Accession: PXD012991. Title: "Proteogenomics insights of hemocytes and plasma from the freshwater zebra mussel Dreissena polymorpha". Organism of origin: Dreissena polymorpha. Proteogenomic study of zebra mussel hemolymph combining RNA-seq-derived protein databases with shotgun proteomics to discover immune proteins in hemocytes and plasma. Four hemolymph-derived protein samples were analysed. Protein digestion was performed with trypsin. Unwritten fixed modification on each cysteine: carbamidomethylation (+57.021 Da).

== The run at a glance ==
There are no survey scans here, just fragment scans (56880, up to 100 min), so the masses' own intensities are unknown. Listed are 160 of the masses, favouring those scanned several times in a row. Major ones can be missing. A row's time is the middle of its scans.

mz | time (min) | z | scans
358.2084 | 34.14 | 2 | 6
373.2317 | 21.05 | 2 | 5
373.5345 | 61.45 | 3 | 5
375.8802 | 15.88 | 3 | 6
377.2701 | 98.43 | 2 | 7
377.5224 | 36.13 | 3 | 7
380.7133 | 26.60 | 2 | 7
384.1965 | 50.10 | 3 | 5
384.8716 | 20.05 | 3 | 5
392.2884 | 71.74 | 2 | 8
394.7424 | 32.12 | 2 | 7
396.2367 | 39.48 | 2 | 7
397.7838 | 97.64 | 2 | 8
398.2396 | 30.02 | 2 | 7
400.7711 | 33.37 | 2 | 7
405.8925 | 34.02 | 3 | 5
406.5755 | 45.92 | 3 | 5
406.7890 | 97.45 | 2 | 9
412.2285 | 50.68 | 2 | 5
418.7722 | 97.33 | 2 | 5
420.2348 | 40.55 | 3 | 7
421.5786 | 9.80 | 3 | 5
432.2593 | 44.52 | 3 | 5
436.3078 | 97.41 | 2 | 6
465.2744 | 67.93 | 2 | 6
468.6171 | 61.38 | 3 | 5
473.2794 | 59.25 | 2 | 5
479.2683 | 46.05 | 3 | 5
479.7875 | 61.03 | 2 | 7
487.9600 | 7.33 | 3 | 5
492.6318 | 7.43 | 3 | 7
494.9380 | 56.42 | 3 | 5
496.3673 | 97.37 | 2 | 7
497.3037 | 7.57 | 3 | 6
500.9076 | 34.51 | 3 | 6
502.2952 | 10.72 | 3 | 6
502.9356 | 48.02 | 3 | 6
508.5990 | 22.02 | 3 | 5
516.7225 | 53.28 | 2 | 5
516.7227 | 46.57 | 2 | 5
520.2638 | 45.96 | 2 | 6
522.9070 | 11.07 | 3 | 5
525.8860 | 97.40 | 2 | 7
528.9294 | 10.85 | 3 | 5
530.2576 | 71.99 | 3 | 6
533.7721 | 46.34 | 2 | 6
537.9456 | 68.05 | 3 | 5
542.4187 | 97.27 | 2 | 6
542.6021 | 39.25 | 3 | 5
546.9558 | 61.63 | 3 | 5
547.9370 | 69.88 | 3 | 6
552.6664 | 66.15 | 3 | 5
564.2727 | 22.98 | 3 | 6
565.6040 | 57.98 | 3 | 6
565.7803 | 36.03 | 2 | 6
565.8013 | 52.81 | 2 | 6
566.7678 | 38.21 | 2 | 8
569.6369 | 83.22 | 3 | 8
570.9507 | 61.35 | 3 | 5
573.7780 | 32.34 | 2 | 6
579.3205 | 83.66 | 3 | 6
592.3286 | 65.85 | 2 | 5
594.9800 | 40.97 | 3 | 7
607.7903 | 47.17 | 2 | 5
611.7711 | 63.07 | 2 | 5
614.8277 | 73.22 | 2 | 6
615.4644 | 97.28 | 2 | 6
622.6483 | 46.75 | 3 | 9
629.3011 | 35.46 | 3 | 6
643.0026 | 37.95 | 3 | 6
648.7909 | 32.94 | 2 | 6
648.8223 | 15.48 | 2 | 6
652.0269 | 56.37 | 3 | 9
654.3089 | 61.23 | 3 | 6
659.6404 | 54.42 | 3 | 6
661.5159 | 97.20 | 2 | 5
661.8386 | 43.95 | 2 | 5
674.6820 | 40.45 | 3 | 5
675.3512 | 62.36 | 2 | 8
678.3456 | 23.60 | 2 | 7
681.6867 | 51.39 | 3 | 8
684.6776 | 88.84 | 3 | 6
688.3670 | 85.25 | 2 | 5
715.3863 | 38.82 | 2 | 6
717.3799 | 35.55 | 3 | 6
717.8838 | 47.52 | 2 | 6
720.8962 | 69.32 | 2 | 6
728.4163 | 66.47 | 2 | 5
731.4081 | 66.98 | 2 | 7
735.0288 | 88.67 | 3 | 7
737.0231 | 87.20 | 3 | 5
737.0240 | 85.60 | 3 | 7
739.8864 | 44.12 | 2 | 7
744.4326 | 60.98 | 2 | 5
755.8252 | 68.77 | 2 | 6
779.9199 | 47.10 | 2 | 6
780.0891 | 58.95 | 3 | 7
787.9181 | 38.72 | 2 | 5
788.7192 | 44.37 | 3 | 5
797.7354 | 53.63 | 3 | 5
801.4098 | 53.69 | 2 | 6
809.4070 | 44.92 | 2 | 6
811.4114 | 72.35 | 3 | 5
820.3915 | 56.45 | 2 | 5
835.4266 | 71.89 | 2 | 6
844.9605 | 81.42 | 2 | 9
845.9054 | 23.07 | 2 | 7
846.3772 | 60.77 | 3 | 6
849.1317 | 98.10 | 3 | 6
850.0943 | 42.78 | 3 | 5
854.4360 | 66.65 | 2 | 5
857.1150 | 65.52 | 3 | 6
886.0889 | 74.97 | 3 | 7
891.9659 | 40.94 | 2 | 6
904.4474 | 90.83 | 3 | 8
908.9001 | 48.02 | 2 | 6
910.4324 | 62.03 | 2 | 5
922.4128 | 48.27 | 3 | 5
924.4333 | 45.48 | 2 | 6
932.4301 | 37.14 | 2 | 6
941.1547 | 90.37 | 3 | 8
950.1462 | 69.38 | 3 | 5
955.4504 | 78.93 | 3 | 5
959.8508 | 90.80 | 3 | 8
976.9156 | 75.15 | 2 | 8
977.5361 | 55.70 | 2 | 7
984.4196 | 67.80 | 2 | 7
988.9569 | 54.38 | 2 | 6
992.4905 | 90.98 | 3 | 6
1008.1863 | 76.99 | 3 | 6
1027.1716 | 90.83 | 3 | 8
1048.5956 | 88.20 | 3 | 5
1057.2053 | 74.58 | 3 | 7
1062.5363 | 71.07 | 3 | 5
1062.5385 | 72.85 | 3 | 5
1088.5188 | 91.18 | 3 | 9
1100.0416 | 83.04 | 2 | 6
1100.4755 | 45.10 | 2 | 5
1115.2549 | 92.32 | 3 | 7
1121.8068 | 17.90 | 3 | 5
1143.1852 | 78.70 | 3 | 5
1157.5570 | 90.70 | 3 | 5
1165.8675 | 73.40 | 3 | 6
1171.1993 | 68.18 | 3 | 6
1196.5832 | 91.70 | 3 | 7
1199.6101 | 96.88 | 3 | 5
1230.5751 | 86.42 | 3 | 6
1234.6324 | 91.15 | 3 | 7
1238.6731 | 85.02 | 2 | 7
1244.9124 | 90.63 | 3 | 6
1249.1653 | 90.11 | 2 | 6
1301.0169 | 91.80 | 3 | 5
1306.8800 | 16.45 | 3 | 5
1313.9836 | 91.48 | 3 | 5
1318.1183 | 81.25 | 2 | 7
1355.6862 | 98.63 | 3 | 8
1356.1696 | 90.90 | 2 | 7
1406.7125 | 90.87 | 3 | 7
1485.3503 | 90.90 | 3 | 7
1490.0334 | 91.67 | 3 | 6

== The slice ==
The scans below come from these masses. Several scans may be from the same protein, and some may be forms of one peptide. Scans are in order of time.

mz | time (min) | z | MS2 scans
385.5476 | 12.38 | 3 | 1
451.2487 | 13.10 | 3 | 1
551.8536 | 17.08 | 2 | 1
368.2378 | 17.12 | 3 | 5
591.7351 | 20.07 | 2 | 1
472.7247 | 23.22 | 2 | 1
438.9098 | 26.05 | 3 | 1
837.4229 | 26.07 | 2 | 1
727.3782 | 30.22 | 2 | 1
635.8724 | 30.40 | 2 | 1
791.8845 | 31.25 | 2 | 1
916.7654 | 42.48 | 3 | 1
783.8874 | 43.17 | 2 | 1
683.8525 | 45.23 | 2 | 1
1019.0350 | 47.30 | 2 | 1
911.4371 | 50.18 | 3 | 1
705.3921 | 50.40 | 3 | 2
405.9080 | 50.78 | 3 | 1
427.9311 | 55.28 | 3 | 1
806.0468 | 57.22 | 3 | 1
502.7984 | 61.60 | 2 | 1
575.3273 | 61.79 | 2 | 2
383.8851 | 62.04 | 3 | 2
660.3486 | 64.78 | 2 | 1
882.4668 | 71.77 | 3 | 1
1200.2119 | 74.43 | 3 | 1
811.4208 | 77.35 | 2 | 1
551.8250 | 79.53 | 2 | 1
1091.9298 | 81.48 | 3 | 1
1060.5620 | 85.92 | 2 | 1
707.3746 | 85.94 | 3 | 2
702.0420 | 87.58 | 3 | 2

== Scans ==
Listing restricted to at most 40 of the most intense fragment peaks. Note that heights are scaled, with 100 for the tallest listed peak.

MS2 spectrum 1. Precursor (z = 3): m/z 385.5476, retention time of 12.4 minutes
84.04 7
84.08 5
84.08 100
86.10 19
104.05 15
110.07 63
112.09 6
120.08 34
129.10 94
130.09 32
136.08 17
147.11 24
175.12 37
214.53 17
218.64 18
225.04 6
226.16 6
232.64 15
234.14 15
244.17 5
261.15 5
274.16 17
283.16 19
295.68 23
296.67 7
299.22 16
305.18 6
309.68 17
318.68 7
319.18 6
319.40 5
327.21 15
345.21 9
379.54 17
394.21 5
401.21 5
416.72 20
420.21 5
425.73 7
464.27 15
Matched peaks: 84.08 = imm(K-17) | 86.10 = imm(L/I) | 110.07 = imm(H) | 112.09 = imm(R-17) | 129.10 = y1-18 | 130.09 = y1-17 | 147.11 = y1 | 232.64 = b4(2+) | 234.14 = y2 | 274.16 = b5-18(2+) | 283.16 = b5(2+) | 299.22 = a3 | 305.18 = y3 | 309.68 = b6-18(2+) | 318.68 = b6(2+) | 327.21 = b3 | 379.54 = p-18(3+) | 416.72 = b8-18(2+) | 420.21 = y4 | 425.73 = b8(2+) | 464.27 = b4
Rank 1: RGIHTAVDASK
Confidence: 99%
From: Adenylate kinase (DPMN_022635, A0A9D4NPM8)

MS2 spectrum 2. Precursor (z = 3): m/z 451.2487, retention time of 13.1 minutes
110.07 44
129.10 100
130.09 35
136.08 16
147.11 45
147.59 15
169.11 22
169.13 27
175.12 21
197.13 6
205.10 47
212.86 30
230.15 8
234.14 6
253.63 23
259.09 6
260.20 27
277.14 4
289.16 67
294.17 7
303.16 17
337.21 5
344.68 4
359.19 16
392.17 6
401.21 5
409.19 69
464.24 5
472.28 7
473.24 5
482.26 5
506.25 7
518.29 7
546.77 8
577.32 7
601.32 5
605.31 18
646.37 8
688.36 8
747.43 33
Matched peaks: 110.07 = imm(H) | 129.10 = y1-18 | 130.09 = y1-17 | 147.11 = y1 | 147.59 = b2(2+) | 169.13 = internal-PV-28 | 197.13 = internal-PV | 205.10 = b3(2+) | 230.15 = internal-TK | 253.63 = b4(2+) | 259.09 = internal-EE | 260.20 = y2 | 277.14 = b2-17 | 294.17 = b2 | 303.16 = b5(2+) | 344.68 = b6-18(2+) | 359.19 = internal-TKE | 392.17 = b3-17 | 409.19 = b3 | 472.28 = y8(2+) | 473.24 = b8-18(2+) | 482.26 = b8(2+) | 506.25 = b4 | 518.29 = y4 | 546.77 = b9(2+) | 577.32 = a5 | 605.31 = b5 | 646.37 = y5 | 688.36 = b6-18 | 747.43 = y6
Rank 1: HRDPVTKEELK
Confidence: 99%
From: PDZ domain-containing protein (DPMN_000732, A0A9D4MK47)

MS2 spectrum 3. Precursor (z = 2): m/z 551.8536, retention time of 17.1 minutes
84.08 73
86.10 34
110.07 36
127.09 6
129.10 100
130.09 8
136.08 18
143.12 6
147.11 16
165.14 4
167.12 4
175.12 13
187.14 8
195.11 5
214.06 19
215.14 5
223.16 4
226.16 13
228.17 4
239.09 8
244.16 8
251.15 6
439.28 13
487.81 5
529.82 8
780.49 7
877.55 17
Matched peaks: 84.08 = imm(K-17) | 86.10 = imm(L/I) | 129.10 = y1-18 | 130.09 = y1-17 | 147.11 = y1 | 226.16 = b2 | 244.16 = y2 | 439.28 = y8(2+) | 487.81 = y9(2+) | 780.49 = y7 | 877.55 = y8
Rank 1: KPPPTLPKPK
Confidence: 99%
From: PDZ domain-containing protein (DPMN_000732, A0A9D4MK47)

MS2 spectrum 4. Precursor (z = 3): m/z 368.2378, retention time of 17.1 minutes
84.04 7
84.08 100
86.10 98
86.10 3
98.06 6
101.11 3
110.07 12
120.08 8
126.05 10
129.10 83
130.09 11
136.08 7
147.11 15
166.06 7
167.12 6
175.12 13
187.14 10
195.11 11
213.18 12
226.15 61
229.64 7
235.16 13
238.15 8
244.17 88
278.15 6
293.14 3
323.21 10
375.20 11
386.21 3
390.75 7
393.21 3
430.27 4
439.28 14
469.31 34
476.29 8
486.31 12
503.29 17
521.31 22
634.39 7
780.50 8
The same neutral mass as scan 3, in a different charge state and at about the same time. Shared peaks include scan 3's b2, y1, y2, y7 and y8(2+).
Matched peaks: 84.08 = imm(K-17) | 86.10 = imm(L/I) | 101.11 = a1 | 129.10 = y1-18 | 130.09 = y1-17 | 147.11 = y1 | 167.12 = internal-PP-28 | 195.11 = internal-PP | 226.15 = b2 | 235.16 = y4(2+) | 244.17 = y2 | 323.21 = b3 | 390.75 = y7(2+) | 393.21 = internal-PPPT | 430.27 = b8(2+) | 439.28 = y8(2+) | 469.31 = y4 | 503.29 = b5-18 | 521.31 = b5 | 634.39 = b6 | 780.50 = y7
Rank 1: KPPPTLPKPK
Confidence: 95%
From: PDZ domain-containing protein (DPMN_000732, A0A9D4MK47)

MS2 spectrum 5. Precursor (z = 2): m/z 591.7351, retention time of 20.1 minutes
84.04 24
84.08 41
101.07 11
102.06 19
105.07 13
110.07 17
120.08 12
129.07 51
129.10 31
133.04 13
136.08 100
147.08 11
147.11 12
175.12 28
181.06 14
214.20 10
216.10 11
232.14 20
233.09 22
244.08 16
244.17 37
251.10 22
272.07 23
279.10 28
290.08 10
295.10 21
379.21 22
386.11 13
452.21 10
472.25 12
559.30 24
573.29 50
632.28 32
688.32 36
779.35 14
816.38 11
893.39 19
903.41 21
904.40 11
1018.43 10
Matched peaks: 84.04 = imm(E-18) | 84.08 = imm(K-17) | 102.06 = a1 | 120.08 = imm(F) | 129.10 = y1-18 | 133.04 = imm(C(cam)) | 147.11 = y1 | 244.17 = y2 | 272.07 = b2-18 | 290.08 = b2 | 386.11 = b3-18 | 472.25 = y4 | 632.28 = y5 | 779.35 = y6 | 893.39 = y7
Rank 1: ECNFCNNPK
Confidence: 99%
From: S-(hydroxymethyl)glutathione dehydrogenase (DPMN_032745, A0A9D4M778)

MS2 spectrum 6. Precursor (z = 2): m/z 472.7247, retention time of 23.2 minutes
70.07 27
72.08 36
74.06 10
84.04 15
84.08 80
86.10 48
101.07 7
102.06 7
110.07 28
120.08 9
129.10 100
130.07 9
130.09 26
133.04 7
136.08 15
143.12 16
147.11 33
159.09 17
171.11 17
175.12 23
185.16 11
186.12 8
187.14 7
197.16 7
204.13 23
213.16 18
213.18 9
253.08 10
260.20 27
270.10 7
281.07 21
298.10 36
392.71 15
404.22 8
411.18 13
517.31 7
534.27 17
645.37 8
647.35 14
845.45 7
Matched peaks: 84.08 = imm(K-17) | 86.10 = imm(L/I) | 110.07 = imm(H) | 129.10 = y1-18 | 130.09 = y1-17 | 133.04 = a1 | 147.11 = y1 | 159.09 = imm(W) | 186.12 = y2-18 | 204.13 = y2 | 270.10 = a2 | 298.10 = b2 | 392.71 = y7(2+) | 411.18 = b3 | 534.27 = y5 | 647.35 = y6
Rank 1: CHISGWGK
Confidence: 99%
From: Peptidase S1 domain-containing protein (DPMN_026703, A0A9D4RDS5)

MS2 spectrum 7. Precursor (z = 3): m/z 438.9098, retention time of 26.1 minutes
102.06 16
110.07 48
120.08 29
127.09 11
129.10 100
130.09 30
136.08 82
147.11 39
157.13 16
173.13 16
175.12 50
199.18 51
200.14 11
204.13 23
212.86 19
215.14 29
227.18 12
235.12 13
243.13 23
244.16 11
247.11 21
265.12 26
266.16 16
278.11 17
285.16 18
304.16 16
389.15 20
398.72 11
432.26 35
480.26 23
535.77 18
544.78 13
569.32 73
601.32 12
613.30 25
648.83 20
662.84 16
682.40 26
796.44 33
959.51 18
Matched peaks: 102.06 = imm(E) | 110.07 = imm(H) | 136.08 = imm(Y) | 175.12 = y1 | 199.18 = a2 | 215.14 = internal-LE-28 | 227.18 = b2 | 243.13 = internal-LE | 266.16 = internal-HK | 278.11 = internal-YN | 285.16 = y4(2+) | 304.16 = y2 | 398.72 = y6(2+) | 432.26 = y3 | 480.26 = y7(2+) | 535.77 = y8-18(2+) | 544.78 = y8(2+) | 569.32 = y4 | 601.32 = y9(2+) | 682.40 = y5 | 796.44 = y6 | 959.51 = y7
Rank 1: ILEYNIHKER
Confidence: 99%
From: DUF3456 domain-containing protein (DPMN_024501, A0A9D4RAZ4)

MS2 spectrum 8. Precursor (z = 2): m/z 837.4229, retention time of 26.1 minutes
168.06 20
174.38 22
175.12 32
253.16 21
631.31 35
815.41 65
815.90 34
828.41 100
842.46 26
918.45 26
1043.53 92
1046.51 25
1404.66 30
Matched peaks: 175.12 = y1 | 253.16 = b2-17 | 631.31 = y6 | 828.41 = p-18(2+) | 918.45 = y9 | 1043.53 = b10 | 1046.51 = y11 | 1404.66 = y14
Rank 1: IRETQGAGVMPNGTSR
Confidence: 90%
From: S-(hydroxymethyl)glutathione dehydrogenase (DPMN_032745, A0A9D4M778)

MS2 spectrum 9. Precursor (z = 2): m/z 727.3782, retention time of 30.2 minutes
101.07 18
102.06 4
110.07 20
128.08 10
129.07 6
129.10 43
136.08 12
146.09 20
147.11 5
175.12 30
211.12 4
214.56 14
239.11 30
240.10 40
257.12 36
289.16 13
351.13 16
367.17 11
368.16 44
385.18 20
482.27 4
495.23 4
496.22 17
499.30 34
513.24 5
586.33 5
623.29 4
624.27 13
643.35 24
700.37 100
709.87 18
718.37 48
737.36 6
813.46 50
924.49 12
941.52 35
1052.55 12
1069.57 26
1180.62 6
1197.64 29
Matched peaks: 101.07 = a1 | 175.12 = y1 | 239.11 = b2-18 | 240.10 = b2-17 | 257.12 = b2 | 289.16 = y2 | 367.17 = b3-18 | 368.16 = b3-17 | 385.18 = b3 | 482.27 = y4-17 | 495.23 = b4-18 | 496.22 = b4-17 | 499.30 = y4 | 513.24 = b4 | 586.33 = y5 | 623.29 = b5-18 | 624.27 = b5-17 | 643.35 = y6 | 700.37 = y7 | 718.37 = p-18(2+) | 737.36 = b6-17 | 813.46 = y8 | 924.49 = y9-17 | 941.52 = y9 | 1052.55 = y10-17 | 1069.57 = y10 | 1180.62 = y11-17 | 1197.64 = y11
Rank 1: QQQQQLGGSPINR
Confidence: 99%
From: Forty-two-three domain-containing protein 1 (DPMN_132417, A0A9D4FWP6)

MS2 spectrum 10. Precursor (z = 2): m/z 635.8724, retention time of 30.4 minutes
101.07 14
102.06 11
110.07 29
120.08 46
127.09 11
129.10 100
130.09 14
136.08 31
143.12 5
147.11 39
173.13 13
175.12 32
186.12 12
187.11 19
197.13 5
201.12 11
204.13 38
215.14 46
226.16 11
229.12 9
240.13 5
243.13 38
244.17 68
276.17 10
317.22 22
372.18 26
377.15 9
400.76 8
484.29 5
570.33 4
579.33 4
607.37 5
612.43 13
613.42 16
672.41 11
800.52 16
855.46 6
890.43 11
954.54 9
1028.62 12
Matched peaks: 101.07 = imm(Q) | 102.06 = imm(E) | 129.10 = y1-18 | 130.09 = y1-17 | 147.11 = y1 | 186.12 = y2-18 | 187.11 = y2-17 | 204.13 = y2 | 215.14 = a2 | 243.13 = b2 | 317.22 = y3 | 372.18 = b3 | 400.76 = y7(2+) | 484.29 = internal-VKQQ | 570.33 = y10-18(2+) | 579.33 = y10(2+) | 672.41 = y6 | 855.46 = b7 | 954.54 = b8 | 1028.62 = y9
Rank 1: LEEVKQQVLGK
Confidence: 99%
From: PDZ domain-containing protein (DPMN_000732, A0A9D4MK47)

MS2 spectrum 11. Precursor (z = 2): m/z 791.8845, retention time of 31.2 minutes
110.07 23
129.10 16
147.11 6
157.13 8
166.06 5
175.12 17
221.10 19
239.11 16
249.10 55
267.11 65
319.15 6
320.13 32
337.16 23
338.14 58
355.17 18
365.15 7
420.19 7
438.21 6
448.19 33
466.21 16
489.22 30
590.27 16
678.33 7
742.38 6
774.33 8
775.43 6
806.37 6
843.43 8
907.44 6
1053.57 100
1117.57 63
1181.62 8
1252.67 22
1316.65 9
Matched peaks: 110.07 = imm(H) | 175.12 = y1 | 239.11 = a2 | 249.10 = b2-18 | 267.11 = b2 | 320.13 = b3-18 | 337.16 = internal-HAQ | 338.14 = b3 | 438.21 = a4 | 448.19 = b4-18 | 466.21 = b4 | 590.27 = y5-17 | 678.33 = y6 | 742.38 = y8-64 | 806.37 = y8 | 843.43 = y9-64 | 907.44 = y9 | 1053.57 = y11-64 | 1117.57 = y11 | 1252.67 = y13-64 | 1316.65 = y13
Rank 1: EHAQPITGAAGDM(+15.99)LR
Confidence: 99%
From: PDZ domain-containing protein (DPMN_000732, A0A9D4MK47)

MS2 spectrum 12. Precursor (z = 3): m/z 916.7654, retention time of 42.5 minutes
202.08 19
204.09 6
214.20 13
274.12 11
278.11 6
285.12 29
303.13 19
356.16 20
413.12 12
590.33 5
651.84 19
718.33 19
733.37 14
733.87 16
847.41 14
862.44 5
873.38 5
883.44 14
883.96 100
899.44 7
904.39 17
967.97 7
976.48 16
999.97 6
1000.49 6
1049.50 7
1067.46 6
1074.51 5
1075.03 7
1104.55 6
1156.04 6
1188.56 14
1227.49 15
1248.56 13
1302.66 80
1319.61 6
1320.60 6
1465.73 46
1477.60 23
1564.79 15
Matched peaks: 202.08 = b2 | 278.11 = internal-YN | 285.12 = b3-18 | 303.13 = b3 | 356.16 = b4-18 | 590.33 = y5 | 651.84 = y11(2+) | 733.37 = y12(2+) | 733.87 = y12(2+) M+1 | 967.97 = y17-64(2+) | 976.48 = y8 | 999.97 = y17(2+) | 1049.50 = y18(2+) | 1104.55 = y9 | 1188.56 = y10-17 | 1302.66 = y11 | 1465.73 = y12 | 1564.79 = y13
Rank 1: SNTAYNVEM(+15.99)SAVYPTKEQESTVQR
Confidence: 90%
From: PDZ domain-containing protein (DPMN_000732, A0A9D4MK47)
Probable co-eluting peptide: SVVASYCYGEPTCGQR, charge 2, m/z 917.40; its peaks: 718.33 = y6 | 904.39 = y8 | 1067.46 = y9 | 1227.49 = y10

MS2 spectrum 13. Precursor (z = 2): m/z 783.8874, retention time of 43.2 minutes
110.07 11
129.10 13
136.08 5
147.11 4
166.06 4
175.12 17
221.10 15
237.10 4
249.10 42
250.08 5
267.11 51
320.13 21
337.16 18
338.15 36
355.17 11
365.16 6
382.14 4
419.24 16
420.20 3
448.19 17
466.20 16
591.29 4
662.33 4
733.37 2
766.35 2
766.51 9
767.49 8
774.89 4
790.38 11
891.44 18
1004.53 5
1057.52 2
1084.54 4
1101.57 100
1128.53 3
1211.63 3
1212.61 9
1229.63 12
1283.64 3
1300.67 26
Against scan 11, this peptide measures about 15.99 Da lighter. Recurring here: that scan's b2, b3, b4 and y1. Shifted by that mass: that scan's y6 to 662.33, y8 to 790.38, y9 to 891.44, y11 to 1101.57, y13 to 1300.67.
Matched peaks: 110.07 = imm(H) | 175.12 = y1 | 249.10 = b2-18 | 267.11 = b2 | 320.13 = b3-18 | 337.16 = internal-HAQ | 338.15 = b3 | 419.24 = y3 | 448.19 = b4-18 | 466.20 = b4 | 591.29 = y5 | 662.33 = y6 | 733.37 = y7 | 774.89 = p-18(2+) | 790.38 = y8 | 891.44 = y9 | 1004.53 = y10 | 1084.54 = y11-17 | 1101.57 = y11 | 1211.63 = y12-18 | 1212.61 = y12-17 | 1229.63 = y12 | 1283.64 = y13-17 | 1300.67 = y13
Rank 1: EHAQPITGAAGDMLR
Confidence: 99%
From: PDZ domain-containing protein (DPMN_000732, A0A9D4MK47)

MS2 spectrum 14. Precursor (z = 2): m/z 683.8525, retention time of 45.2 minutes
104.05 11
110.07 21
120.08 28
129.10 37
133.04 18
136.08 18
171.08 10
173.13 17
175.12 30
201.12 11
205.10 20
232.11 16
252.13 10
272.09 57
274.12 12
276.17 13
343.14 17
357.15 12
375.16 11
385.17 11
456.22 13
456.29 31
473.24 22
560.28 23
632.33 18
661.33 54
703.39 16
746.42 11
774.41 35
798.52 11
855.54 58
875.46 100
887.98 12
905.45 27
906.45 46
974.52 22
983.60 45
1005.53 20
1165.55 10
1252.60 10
Matched peaks: 120.08 = imm(F) | 175.12 = y1 | 205.10 = b2 | 274.12 = b3-18 | 375.16 = b4-18 | 456.22 = y5-17 | 473.24 = y5 | 560.28 = y6 | 661.33 = y7 | 774.41 = y8 | 875.46 = y9 | 974.52 = y10
Rank 1: FGSTVTLTSPGSGR
Confidence: 99%
From: Forty-two-three domain-containing protein 1 (DPMN_132417, A0A9D4FWP6)

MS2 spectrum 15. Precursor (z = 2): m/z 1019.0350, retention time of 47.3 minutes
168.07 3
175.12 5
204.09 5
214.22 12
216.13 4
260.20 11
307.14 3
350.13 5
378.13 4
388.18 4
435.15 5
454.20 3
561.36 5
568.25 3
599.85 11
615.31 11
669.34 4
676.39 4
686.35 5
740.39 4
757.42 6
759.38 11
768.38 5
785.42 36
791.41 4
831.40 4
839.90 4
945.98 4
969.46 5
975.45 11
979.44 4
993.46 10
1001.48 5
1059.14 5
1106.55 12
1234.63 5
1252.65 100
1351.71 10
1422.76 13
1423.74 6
Matched peaks: 216.13 = b2 | 260.20 = y2 | 388.18 = b4 | 561.36 = y5 | 615.31 = b6 | 676.39 = y6 | 686.35 = b7 | 757.42 = a8 | 768.38 = b8-17 | 785.42 = b8 | 791.41 = y7 | 831.40 = b16-17(2+) | 839.90 = b16(2+) | 945.98 = b18(2+) | 1234.63 = y11-18 | 1252.65 = y11 | 1351.71 = y12 | 1422.76 = y13
Rank 1: SKGDNIAVPHNLDDTTVLK
Confidence: 99%
From: PDZ domain-containing protein (DPMN_000732, A0A9D4MK47)

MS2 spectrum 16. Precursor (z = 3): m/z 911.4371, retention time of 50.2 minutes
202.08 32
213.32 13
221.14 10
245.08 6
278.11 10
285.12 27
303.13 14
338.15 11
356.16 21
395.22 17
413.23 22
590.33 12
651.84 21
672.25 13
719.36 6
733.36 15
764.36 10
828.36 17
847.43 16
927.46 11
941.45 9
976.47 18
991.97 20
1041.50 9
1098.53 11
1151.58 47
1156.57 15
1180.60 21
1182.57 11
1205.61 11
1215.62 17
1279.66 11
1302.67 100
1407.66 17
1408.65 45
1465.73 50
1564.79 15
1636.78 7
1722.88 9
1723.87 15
Against scan 12, the neutral mass is about 15.98 Da lighter. Recurring here: scan 12's b3, y5, y8, y11, y11(2+), y12, y12(2+) and y13. Moved by the same mass, divided by the ion's charge: that scan's y17(2+) to 991.97, y18(2+) to 1041.50.
Matched peaks: 202.08 = b2 | 278.11 = internal-YN | 285.12 = b3-18 | 303.13 = b3 | 356.16 = b4-18 | 590.33 = y5 | 651.84 = y11(2+) | 719.36 = y6 | 733.36 = y12(2+) | 847.43 = y7 | 927.46 = y16(2+) | 976.47 = y8 | 991.97 = y17(2+) | 1041.50 = y18(2+) | 1098.53 = y19(2+) | 1205.61 = y10 | 1302.67 = y11 | 1465.73 = y12 | 1564.79 = y13 | 1722.88 = y15
Rank 1: SNTAYNVEMSAVYPTKEQESTVQR
Confidence: 99%
From: PDZ domain-containing protein (DPMN_000732, A0A9D4MK47)

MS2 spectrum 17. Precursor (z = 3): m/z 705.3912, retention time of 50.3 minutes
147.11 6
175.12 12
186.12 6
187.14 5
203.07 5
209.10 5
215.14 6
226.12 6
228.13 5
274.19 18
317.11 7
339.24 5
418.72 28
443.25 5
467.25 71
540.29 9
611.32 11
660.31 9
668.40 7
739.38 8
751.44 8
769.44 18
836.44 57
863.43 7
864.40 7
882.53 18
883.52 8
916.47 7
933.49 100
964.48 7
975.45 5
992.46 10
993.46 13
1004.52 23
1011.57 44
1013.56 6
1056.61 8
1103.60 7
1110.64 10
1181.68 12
Matched peaks: 175.12 = y1 | 187.14 = internal-TI-28 | 209.10 = internal-AH | 215.14 = internal-TI | 226.12 = internal-PQ | 274.19 = y2 | 339.24 = b3 | 418.72 = y7(2+) | 443.25 = internal-LSIE | 467.25 = y8(2+) | 540.29 = y4 | 611.32 = y5 | 660.31 = internal-PPQAHE | 668.40 = b6 | 739.38 = y6 | 751.44 = b7-18 | 769.44 = b7 | 836.44 = y7 | 882.53 = b8 | 916.47 = y8-17 | 933.49 = y8 | 1004.52 = y9 | 1011.57 = b9 | 1103.60 = y10 | 1110.64 = b10 | 1181.68 = b11
Rank 1: KPLSIETIEVAPPQAHEVR
Confidence: 99%
From: S-(hydroxymethyl)glutathione dehydrogenase (DPMN_032745, A0A9D4M778)

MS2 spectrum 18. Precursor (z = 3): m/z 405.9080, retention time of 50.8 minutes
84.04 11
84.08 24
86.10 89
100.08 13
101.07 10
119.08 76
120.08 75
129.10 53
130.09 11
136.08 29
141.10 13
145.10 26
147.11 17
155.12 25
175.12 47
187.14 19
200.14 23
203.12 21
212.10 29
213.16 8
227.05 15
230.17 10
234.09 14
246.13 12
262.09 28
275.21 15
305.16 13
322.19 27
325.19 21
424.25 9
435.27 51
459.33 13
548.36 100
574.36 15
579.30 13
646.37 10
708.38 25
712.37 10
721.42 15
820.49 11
Matched peaks: 84.08 = imm(K-17) | 86.10 = imm(L/I) | 120.08 = imm(F) | 129.10 = y1-18 | 130.09 = y1-17 | 141.10 = a2 | 147.11 = y1 | 230.17 = y4(2+) | 275.21 = y2 | 325.19 = internal-PNI | 424.25 = internal-PNIV | 459.33 = y4 | 574.36 = y5 | 721.42 = y6 | 820.49 = y7
Rank 1: APNIVFDAIKK
Confidence: 99%
From: a variant or close relative of Adenylate kinase (DPMN_022635, A0A9D4NPM8)

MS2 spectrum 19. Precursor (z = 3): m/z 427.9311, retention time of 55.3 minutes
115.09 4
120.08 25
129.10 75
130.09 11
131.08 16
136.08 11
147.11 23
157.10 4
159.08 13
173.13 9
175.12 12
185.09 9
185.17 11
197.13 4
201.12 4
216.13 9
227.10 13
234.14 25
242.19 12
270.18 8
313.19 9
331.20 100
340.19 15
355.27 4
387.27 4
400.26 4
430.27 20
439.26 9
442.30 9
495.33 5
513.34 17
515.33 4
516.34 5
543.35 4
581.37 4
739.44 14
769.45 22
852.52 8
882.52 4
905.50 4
Matched peaks: 129.10 = y1-18 | 130.09 = y1-17 | 131.08 = a2 | 147.11 = y1 | 157.10 = y3-18(2+) | 159.08 = b2 | 173.13 = internal-SL-28 | 185.09 = internal-PS | 197.13 = internal-VP | 201.12 = internal-SL | 216.13 = y2-18 | 227.10 = internal-PE | 234.14 = y2 | 242.19 = internal-LK | 313.19 = y3-18 | 331.20 = y3 | 340.19 = internal-LPE | 355.27 = internal-LKL | 400.26 = b4 | 430.27 = y4 | 439.26 = internal-PEIV | 442.30 = internal-SLKL | 495.33 = b5-18 | 513.34 = b5 | 543.35 = y5 | 739.44 = b7 | 769.45 = y7 | 852.52 = b8 | 882.52 = y8
Rank 1: ASLKLPEIVPSK
Confidence: 99%
From: PDZ domain-containing protein (DPMN_000732, A0A9D4MK47)

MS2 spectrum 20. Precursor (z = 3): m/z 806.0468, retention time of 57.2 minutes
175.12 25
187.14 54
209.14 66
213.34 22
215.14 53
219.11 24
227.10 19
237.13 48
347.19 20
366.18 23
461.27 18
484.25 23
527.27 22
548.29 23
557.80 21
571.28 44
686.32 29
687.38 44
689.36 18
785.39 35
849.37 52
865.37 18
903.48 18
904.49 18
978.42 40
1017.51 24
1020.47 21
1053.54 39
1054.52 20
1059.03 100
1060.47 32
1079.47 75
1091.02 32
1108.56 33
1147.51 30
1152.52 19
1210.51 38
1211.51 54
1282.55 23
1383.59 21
Matched peaks: 187.14 = a2 | 215.14 = b2 | 347.19 = y3 | 484.25 = y4 | 571.28 = y5 | 686.32 = y6 | 849.37 = y7 | 978.42 = y8 | 1079.47 = y9 | 1210.51 = y10 | 1211.51 = y10 M+1
Rank 1: LTGGFKEGLQ(+0.98)TAMTEYDSHAEK with an M+2 precursor
Confidence: 60%
Other contenders: LTGGFKEGLQTAMTEYDSHAEK with an M+3 precursor (confidence 25%)
Deamidation and a 13C precursor both add about 1 Da.
From: Tetraspanin (DPMN_190152, A0A9D4DVE7)

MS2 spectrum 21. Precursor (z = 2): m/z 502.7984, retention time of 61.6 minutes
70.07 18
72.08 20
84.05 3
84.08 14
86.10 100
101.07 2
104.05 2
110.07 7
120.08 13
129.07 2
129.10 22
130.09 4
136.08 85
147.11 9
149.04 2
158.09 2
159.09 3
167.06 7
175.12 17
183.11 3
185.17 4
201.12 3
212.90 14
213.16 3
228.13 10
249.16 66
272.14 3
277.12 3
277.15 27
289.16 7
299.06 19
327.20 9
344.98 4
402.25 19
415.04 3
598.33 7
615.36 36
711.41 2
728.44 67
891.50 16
Matched peaks: 72.08 = imm(V) | 86.10 = imm(L/I) | 136.08 = imm(Y) | 158.09 = y1-17 | 175.12 = y1 | 185.17 = internal-VL-28 | 213.16 = internal-VL | 228.13 = internal-LN | 249.16 = a2 | 272.14 = y2-17 | 277.15 = b2 | 289.16 = y2 | 327.20 = internal-LNV | 402.25 = y3 | 598.33 = y5-17 | 615.36 = y5 | 711.41 = y6-17 | 728.44 = y6 | 891.50 = y7
Rank 1: LYLNVLNR
Confidence: 95%
From: Inactive zinc metalloprotease alpha (DPMN_150453, A0A9D4FFE8)

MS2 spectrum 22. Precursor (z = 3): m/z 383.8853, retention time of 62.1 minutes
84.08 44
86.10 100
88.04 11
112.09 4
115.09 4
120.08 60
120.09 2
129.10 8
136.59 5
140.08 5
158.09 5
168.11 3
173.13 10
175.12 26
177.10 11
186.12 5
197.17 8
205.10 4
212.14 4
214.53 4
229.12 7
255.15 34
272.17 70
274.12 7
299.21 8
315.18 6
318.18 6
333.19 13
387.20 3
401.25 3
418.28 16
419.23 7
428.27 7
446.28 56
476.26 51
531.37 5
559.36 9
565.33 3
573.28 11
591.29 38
Matched peaks: 84.08 = imm(K-17) | 86.10 = imm(L/I) | 88.04 = imm(D) | 112.09 = imm(R-17) | 120.08 = imm(F) | 136.59 = y2(2+) | 158.09 = y1-17 | 168.11 = b2-18 | 175.12 = y1 | 177.10 = internal-GF-28 | 186.12 = b2 | 205.10 = internal-GF | 229.12 = internal-LD | 255.15 = y2-17 | 272.17 = y2 | 315.18 = b3-18 | 318.18 = internal-GFL | 333.19 = b3 | 418.28 = a4 | 428.27 = b4-18 | 446.28 = b4 | 476.26 = y4 | 531.37 = a5 | 559.36 = b5 | 573.28 = y5-18 | 591.29 = y5
Rank 1: KGFLLDGFPR
Confidence: 99%
From: Adenylate kinase (DPMN_022635, A0A9D4NPM8)

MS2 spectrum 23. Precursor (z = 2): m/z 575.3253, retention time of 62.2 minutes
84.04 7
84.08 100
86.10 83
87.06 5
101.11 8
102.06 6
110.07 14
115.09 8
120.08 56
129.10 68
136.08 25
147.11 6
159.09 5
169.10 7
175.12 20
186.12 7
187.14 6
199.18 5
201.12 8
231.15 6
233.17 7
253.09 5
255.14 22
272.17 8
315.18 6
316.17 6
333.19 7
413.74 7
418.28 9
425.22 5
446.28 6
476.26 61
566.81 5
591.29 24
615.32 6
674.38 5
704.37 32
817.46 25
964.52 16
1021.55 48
Same neutral mass as scan 22, in a different charge state and at about the same time. The peaks in common include scan 22's b2, b3, b4, y1, y2, y4 and y5.
Matched peaks: 84.08 = imm(K-17) | 86.10 = imm(L/I) | 101.11 = a1 | 120.08 = imm(F) | 169.10 = b2-17 | 175.12 = y1 | 186.12 = b2 | 255.14 = y2-17 | 272.17 = y2 | 315.18 = b3-18 | 316.17 = b3-17 | 333.19 = b3 | 418.28 = a4 | 446.28 = b4 | 476.26 = y4 | 566.81 = p-17(2+) | 591.29 = y5 | 674.38 = b6 | 704.37 = y6 | 817.46 = y7 | 964.52 = y8 | 1021.55 = y9
Rank 1: KGFLLDGFPR
Confidence: 99%
From: Adenylate kinase (DPMN_022635, A0A9D4NPM8)

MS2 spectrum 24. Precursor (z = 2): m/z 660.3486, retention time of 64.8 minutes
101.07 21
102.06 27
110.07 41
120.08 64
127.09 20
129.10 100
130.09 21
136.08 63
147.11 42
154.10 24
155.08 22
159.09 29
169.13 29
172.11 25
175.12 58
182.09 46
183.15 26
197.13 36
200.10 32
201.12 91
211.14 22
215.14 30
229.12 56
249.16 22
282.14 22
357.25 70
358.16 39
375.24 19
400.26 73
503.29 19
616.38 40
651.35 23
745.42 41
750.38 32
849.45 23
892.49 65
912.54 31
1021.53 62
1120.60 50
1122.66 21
Matched peaks: 101.07 = a1 | 102.06 = imm(E) | 120.08 = imm(F) | 172.11 = a2 | 175.12 = y1 | 182.09 = b2-18 | 200.10 = b2 | 282.14 = b3-17 | 375.24 = y3 | 503.29 = y4 | 616.38 = y5 | 651.35 = p-18(2+) | 745.42 = y6 | 892.49 = y7 | 1021.53 = y8 | 1120.60 = y9
Rank 1: QAVEFELQSLR
Confidence: 99%
From: Inactive zinc metalloprotease alpha (DPMN_150453, A0A9D4FFE8)

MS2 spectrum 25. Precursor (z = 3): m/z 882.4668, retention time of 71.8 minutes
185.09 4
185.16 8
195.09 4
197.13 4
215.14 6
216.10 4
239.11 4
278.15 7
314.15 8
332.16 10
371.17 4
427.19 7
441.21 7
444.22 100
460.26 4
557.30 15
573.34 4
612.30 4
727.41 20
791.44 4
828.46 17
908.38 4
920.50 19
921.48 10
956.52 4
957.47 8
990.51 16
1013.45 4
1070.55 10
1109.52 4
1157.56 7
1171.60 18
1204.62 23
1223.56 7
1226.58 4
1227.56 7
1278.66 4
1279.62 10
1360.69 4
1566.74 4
Matched peaks: 197.13 = internal-LT-18 | 215.14 = internal-LT | 216.10 = internal-SQ | 427.19 = y4-17 | 441.21 = internal-PGASQ | 444.22 = y4 | 460.26 = b4 | 557.30 = y5 | 573.34 = b5 | 727.41 = y7 | 791.44 = b7 | 828.46 = y8 | 920.50 = b8 | 956.52 = y9 | 1070.55 = y10 | 1171.60 = y11 | 1360.69 = b13
Rank 1: KMTVIFAEPGASQLTNQTGLIPGDR with an M+1 precursor
Confidence: 99%
From: PDZ domain-containing protein (DPMN_000732, A0A9D4MK47)

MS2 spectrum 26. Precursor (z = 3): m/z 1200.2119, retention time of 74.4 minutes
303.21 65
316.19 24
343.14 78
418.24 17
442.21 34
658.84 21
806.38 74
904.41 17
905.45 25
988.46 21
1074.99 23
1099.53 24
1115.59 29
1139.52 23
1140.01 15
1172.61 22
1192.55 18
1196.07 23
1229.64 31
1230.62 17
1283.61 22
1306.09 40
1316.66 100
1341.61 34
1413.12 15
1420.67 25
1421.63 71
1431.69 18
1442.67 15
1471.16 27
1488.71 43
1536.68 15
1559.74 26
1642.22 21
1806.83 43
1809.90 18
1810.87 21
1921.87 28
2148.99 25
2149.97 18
Matched peaks: 303.21 = y2 | 316.19 = b3 | 343.14 = internal-PNM | 418.24 = y3 | 442.21 = internal-PNMV | 658.84 = y12(2+) | 806.38 = y6 | 905.45 = y7 | 988.46 = b9 | 1074.99 = y21(2+) | 1115.59 = y9 | 1139.52 = y22(2+) | 1172.61 = y10 | 1196.07 = y23(2+) | 1229.64 = y11 | 1306.09 = y25(2+) | 1316.66 = y12 | 1341.61 = y26(2+) | 1413.12 = y27-17(2+) | 1421.63 = y27(2+) | 1431.69 = y13 | 1471.16 = y28(2+) | 1488.71 = y14 | 1536.68 = y29(2+) | 1559.74 = y15 | 1642.22 = y31(2+) | 1806.83 = y17 | 1921.87 = y18 | 2148.99 = y21 | 2149.97 = b21-18
Rank 1: TLTPNMVCAGYLEGGIDSCAGDSGGPLVCEVDRK
Confidence: 99%
From: Peptidase S1 domain-containing protein (DPMN_026703, A0A9D4RDS5)

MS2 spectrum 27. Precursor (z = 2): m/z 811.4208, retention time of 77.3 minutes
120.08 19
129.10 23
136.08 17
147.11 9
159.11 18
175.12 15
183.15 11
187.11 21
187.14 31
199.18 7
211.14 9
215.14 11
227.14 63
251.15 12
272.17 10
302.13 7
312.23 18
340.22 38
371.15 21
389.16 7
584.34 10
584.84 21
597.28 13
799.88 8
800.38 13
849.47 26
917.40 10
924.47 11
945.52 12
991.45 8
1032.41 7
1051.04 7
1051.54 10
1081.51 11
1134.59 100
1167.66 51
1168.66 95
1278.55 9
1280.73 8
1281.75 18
Matched peaks: 136.08 = imm(Y) | 159.11 = a2 | 175.12 = y1 | 187.11 = b2 | 302.13 = b3 | 371.15 = b4-18 | 389.16 = b4 | 597.28 = y4 | 1134.59 = y9
Rank 1: SVDSVPILVDQYMR
Confidence: 90%
From: S-(hydroxymethyl)glutathione dehydrogenase (DPMN_032745, A0A9D4M778)

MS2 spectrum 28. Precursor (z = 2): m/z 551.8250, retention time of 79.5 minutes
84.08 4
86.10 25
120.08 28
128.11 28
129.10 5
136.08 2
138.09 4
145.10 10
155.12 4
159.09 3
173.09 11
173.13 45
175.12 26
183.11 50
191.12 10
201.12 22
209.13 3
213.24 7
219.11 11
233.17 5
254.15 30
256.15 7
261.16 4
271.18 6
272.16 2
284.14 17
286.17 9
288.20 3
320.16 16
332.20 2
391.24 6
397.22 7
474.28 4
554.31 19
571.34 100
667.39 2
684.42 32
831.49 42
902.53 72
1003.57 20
Matched peaks: 86.10 = imm(L/I) | 120.08 = imm(F) | 145.10 = internal-TA-28 | 159.09 = imm(W) | 173.09 = internal-TA | 173.13 = a2 | 175.12 = y1 | 183.11 = b2-18 | 191.12 = internal-AF-28 | 201.12 = b2 | 219.11 = internal-AF | 233.17 = internal-FL-28 | 254.15 = b3-18 | 256.15 = internal-PW-28 | 261.16 = internal-FL | 271.18 = y2-17 | 272.16 = b3 | 284.14 = internal-PW | 286.17 = y4(2+) | 288.20 = y2 | 320.16 = internal-TAF | 332.20 = internal-AFL | 397.22 = internal-LPW | 474.28 = y3 | 554.31 = y4-17 | 571.34 = y4 | 667.39 = y5-17 | 684.42 = y5 | 831.49 = y6 | 902.53 = y7 | 1003.57 = y8
Rank 1: VTAFLPWIR
Confidence: 99%
From: Peptidase S1 domain-containing protein (DPMN_026703, A0A9D4RDS5)

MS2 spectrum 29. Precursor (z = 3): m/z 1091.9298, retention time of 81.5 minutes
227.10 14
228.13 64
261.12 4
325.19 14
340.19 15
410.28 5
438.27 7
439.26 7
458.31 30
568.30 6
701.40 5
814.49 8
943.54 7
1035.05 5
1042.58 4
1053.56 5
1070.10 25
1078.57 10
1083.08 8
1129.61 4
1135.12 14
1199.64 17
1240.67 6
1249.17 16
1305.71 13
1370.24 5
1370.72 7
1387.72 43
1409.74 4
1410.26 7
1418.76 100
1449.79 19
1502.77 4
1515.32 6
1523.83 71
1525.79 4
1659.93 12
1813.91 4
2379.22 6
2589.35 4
Matched peaks: 227.10 = internal-PE | 228.13 = b2 | 325.19 = b3 | 340.19 = internal-IPE | 410.28 = a4 | 438.27 = b4 | 439.26 = internal-PELV | 458.31 = y4 | 568.30 = internal-PELVE | 701.40 = y6 | 814.49 = y7 | 1035.05 = y19(2+) | 1042.58 = y9 | 1078.57 = y20(2+) | 1129.61 = y10 | 1135.12 = y21(2+) | 1199.64 = y22(2+) | 1240.67 = y23-17(2+) | 1249.17 = y23(2+) | 1305.71 = y24(2+) | 1370.24 = y25(2+) | 1387.72 = y13 | 1409.74 = y26-18(2+) | 1410.26 = y26-17(2+) | 1418.76 = y26(2+) | 1515.32 = y28-17(2+) | 1523.83 = y28(2+) | 1813.91 = y17
Rank 1: VQPIPELVELSVRPTIDGNSSVEIQDALVR
Confidence: 99%
From: PDZ domain-containing protein (DPMN_000732, A0A9D4MK47)

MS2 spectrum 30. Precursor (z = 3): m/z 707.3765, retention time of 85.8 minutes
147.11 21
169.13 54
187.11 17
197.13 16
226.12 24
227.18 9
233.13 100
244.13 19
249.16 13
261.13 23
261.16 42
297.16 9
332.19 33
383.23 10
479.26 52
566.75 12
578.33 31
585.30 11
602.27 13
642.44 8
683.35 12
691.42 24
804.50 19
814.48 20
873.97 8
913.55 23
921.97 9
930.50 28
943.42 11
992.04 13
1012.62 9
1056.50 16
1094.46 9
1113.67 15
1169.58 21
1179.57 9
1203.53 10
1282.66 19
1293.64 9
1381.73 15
Matched peaks: 147.11 = y1 | 197.13 = b2-64 | 227.18 = internal-IL | 233.13 = a2 | 244.13 = y2-17 | 261.13 = b2 | 261.16 = y2 | 332.19 = y3 | 479.26 = y4 | 566.75 = b9(2+) | 578.33 = y5 | 602.27 = b10(2+) | 691.42 = y6 | 804.50 = y7 | 921.97 = b16-17(2+) | 1203.53 = b10
Rank 1: M(+15.99)LNEDELRDAILLVFANK
Confidence: 99%
From: Uncharacterized protein (DPMN_059123, A0A9D4C3D2)

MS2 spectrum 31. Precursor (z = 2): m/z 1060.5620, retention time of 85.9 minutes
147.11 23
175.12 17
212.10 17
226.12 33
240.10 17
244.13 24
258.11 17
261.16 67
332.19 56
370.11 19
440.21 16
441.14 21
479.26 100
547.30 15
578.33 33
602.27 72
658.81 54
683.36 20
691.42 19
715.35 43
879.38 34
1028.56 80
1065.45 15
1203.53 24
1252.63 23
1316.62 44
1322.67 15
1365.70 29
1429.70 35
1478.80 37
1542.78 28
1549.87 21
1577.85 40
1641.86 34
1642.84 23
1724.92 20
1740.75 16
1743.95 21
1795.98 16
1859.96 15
The same neutral mass as scan 30, in a different charge state and at about the same time. Recurring here: scan 30's b10, b10(2+), y1, y2, y3, y4, y5 and y6.
Matched peaks: 147.11 = y1 | 244.13 = y2-17 | 261.16 = y2 | 332.19 = y3 | 440.21 = b4-64 | 479.26 = y4 | 578.33 = y5 | 602.27 = b10(2+) | 658.81 = b11(2+) | 691.42 = y6 | 715.35 = b12(2+) | 1028.56 = p-64(2+) | 1203.53 = b10 | 1316.62 = b11 | 1365.70 = b12-64 | 1429.70 = b12 | 1542.78 = b13 | 1577.85 = b14-64 | 1641.86 = b14 | 1724.92 = b15-64 | 1859.96 = b16
Rank 1: M(+15.99)LNEDELRDAILLVFANK
Confidence: 90%
From: Uncharacterized protein (DPMN_059123, A0A9D4C3D2)

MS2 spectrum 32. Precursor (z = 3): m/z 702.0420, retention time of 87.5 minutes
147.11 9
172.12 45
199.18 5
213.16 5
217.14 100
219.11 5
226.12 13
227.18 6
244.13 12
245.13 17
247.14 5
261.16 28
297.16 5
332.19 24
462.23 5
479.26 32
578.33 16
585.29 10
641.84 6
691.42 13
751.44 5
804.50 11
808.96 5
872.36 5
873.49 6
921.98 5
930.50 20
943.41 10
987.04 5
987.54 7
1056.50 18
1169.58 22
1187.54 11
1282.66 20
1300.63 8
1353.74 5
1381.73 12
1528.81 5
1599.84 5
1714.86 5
Compared with scan 30, this peptide measures about 16.00 Da lighter. Shared peaks include that scan's y1, y2, y3, y4, y5, y6 and y7. Shifted by that mass: scan 30's b10 to 1187.54.
Matched peaks: 147.11 = y1 | 199.18 = internal-IL-28 | 213.16 = internal-LV | 217.14 = a2 | 219.11 = internal-FA | 227.18 = internal-IL | 244.13 = y2-17 | 245.13 = b2 | 247.14 = internal-VF | 261.16 = y2 | 332.19 = y3 | 462.23 = y4-17 | 479.26 = y4 | 578.33 = y5 | 691.42 = y6 | 751.44 = y13(2+) | 804.50 = y7 | 808.96 = y14(2+) | 873.49 = y15(2+) | 921.98 = y16-17(2+) | 930.50 = y16(2+) | 987.04 = y17(2+) | 987.54 = y17(2+) M+1 | 1187.54 = b10 | 1300.63 = b11
Rank 1: MLNEDELRDAILLVFANK
Confidence: 99%
From: Uncharacterized protein (DPMN_059123, A0A9D4C3D2)

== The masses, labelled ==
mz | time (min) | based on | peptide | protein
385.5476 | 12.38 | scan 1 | RGIHTAVDASK | Adenylate kinase (A0A9D4NPM8)
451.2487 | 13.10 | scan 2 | HRDPVTKEELK | PDZ domain-containing protein (A0A9D4MK47)
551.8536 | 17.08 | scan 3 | KPPPTLPKPK | PDZ domain-containing protein (A0A9D4MK47)
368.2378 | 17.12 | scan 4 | KPPPTLPKPK | PDZ domain-containing protein (A0A9D4MK47)
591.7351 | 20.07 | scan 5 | ECNFCNNPK | S-(hydroxymethyl)glutathione dehydrogenase (A0A9D4M778)
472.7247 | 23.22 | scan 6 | CHISGWGK | Peptidase S1 domain-containing protein (A0A9D4RDS5)
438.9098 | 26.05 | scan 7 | ILEYNIHKER | DUF3456 domain-containing protein (A0A9D4RAZ4)
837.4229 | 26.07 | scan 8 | IRETQGAGVMPNGTSR | S-(hydroxymethyl)glutathione dehydrogenase (A0A9D4M778)
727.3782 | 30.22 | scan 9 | QQQQQLGGSPINR | Forty-two-three domain-containing protein 1 (A0A9D4FWP6)
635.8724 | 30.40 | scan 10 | LEEVKQQVLGK | PDZ domain-containing protein (A0A9D4MK47)
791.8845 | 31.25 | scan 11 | EHAQPITGAAGDM(+15.99)LR | PDZ domain-containing protein (A0A9D4MK47)
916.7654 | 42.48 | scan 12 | SNTAYNVEM(+15.99)SAVYPTKEQESTVQR | PDZ domain-containing protein (A0A9D4MK47)
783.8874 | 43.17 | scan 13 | EHAQPITGAAGDMLR | PDZ domain-containing protein (A0A9D4MK47)
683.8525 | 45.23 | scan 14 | FGSTVTLTSPGSGR | Forty-two-three domain-containing protein 1 (A0A9D4FWP6)
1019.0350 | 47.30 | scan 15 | SKGDNIAVPHNLDDTTVLK | PDZ domain-containing protein (A0A9D4MK47)
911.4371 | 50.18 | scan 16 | SNTAYNVEMSAVYPTKEQESTVQR | PDZ domain-containing protein (A0A9D4MK47)
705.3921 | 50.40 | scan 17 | KPLSIETIEVAPPQAHEVR | S-(hydroxymethyl)glutathione dehydrogenase (A0A9D4M778)
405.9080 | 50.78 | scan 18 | APNIVFDAIKK | a variant or close relative of Adenylate kinase (A0A9D4NPM8)
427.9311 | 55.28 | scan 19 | ASLKLPEIVPSK | PDZ domain-containing protein (A0A9D4MK47)
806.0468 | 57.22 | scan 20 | LTGGFKEGLQ(+0.98)TAMTEYDSHAEK with an M+2 precursor (uncertain) | Tetraspanin (A0A9D4DVE7)
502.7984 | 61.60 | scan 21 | LYLNVLNR | Inactive zinc metalloprotease alpha (A0A9D4FFE8)
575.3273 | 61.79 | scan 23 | KGFLLDGFPR | Adenylate kinase (A0A9D4NPM8)
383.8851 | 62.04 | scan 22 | KGFLLDGFPR | Adenylate kinase (A0A9D4NPM8)
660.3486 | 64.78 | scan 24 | QAVEFELQSLR | Inactive zinc metalloprotease alpha (A0A9D4FFE8)
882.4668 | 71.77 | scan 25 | KMTVIFAEPGASQLTNQTGLIPGDR with an M+1 precursor | PDZ domain-containing protein (A0A9D4MK47)
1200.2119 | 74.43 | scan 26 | TLTPNMVCAGYLEGGIDSCAGDSGGPLVCEVDRK | Peptidase S1 domain-containing protein (A0A9D4RDS5)
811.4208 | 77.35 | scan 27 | SVDSVPILVDQYMR | S-(hydroxymethyl)glutathione dehydrogenase (A0A9D4M778)
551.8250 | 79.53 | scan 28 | VTAFLPWIR | Peptidase S1 domain-containing protein (A0A9D4RDS5)
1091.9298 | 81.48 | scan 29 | VQPIPELVELSVRPTIDGNSSVEIQDALVR | PDZ domain-containing protein (A0A9D4MK47)
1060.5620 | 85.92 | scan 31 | M(+15.99)LNEDELRDAILLVFANK | Uncharacterized protein (A0A9D4C3D2)
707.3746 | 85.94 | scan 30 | M(+15.99)LNEDELRDAILLVFANK | Uncharacterized protein (A0A9D4C3D2)
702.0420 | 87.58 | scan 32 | MLNEDELRDAILLVFANK | Uncharacterized protein (A0A9D4C3D2)

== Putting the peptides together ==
- Scans 1, 18, 22 and 23: 3 peptides of Adenylate kinase (DPMN_022635, A0A9D4NPM8) or of its close relatives.
- Scans 2, 3, 4, 10, 11, 12, 13, 15, 16, 19, 25 and 29: 9 peptides of PDZ domain-containing protein (DPMN_000732, A0A9D4MK47). These scans cover residues 34-44, 46-56, 90-114, 119-161, 205-216, 253-277 and 309-338 of its 412 residues.
- Scans 5, 8, 17 and 27: 4 peptides of S-(hydroxymethyl)glutathione dehydrogenase (DPMN_032745, A0A9D4M778). These scans cover residues 20-38, 101-109, 116-131 and 326-339 of its 377 residues.
- Scans 6, 26 and 28: 3 peptides of Peptidase S1 domain-containing protein (DPMN_026703, A0A9D4RDS5). These scans cover residues 122-129, 157-190 and 215-223 of its 230 residues.
- Scans 9 and 14: 2 peptides of Forty-two-three domain-containing protein 1 (DPMN_132417, A0A9D4FWP6). These scans cover residues 100-112 and 264-277 of its 415 residues.
- Scans 21 and 24: 2 peptides of Inactive zinc metalloprotease alpha (DPMN_150453, A0A9D4FFE8). These scans cover residues 181-191 and 363-370 of its 527 residues.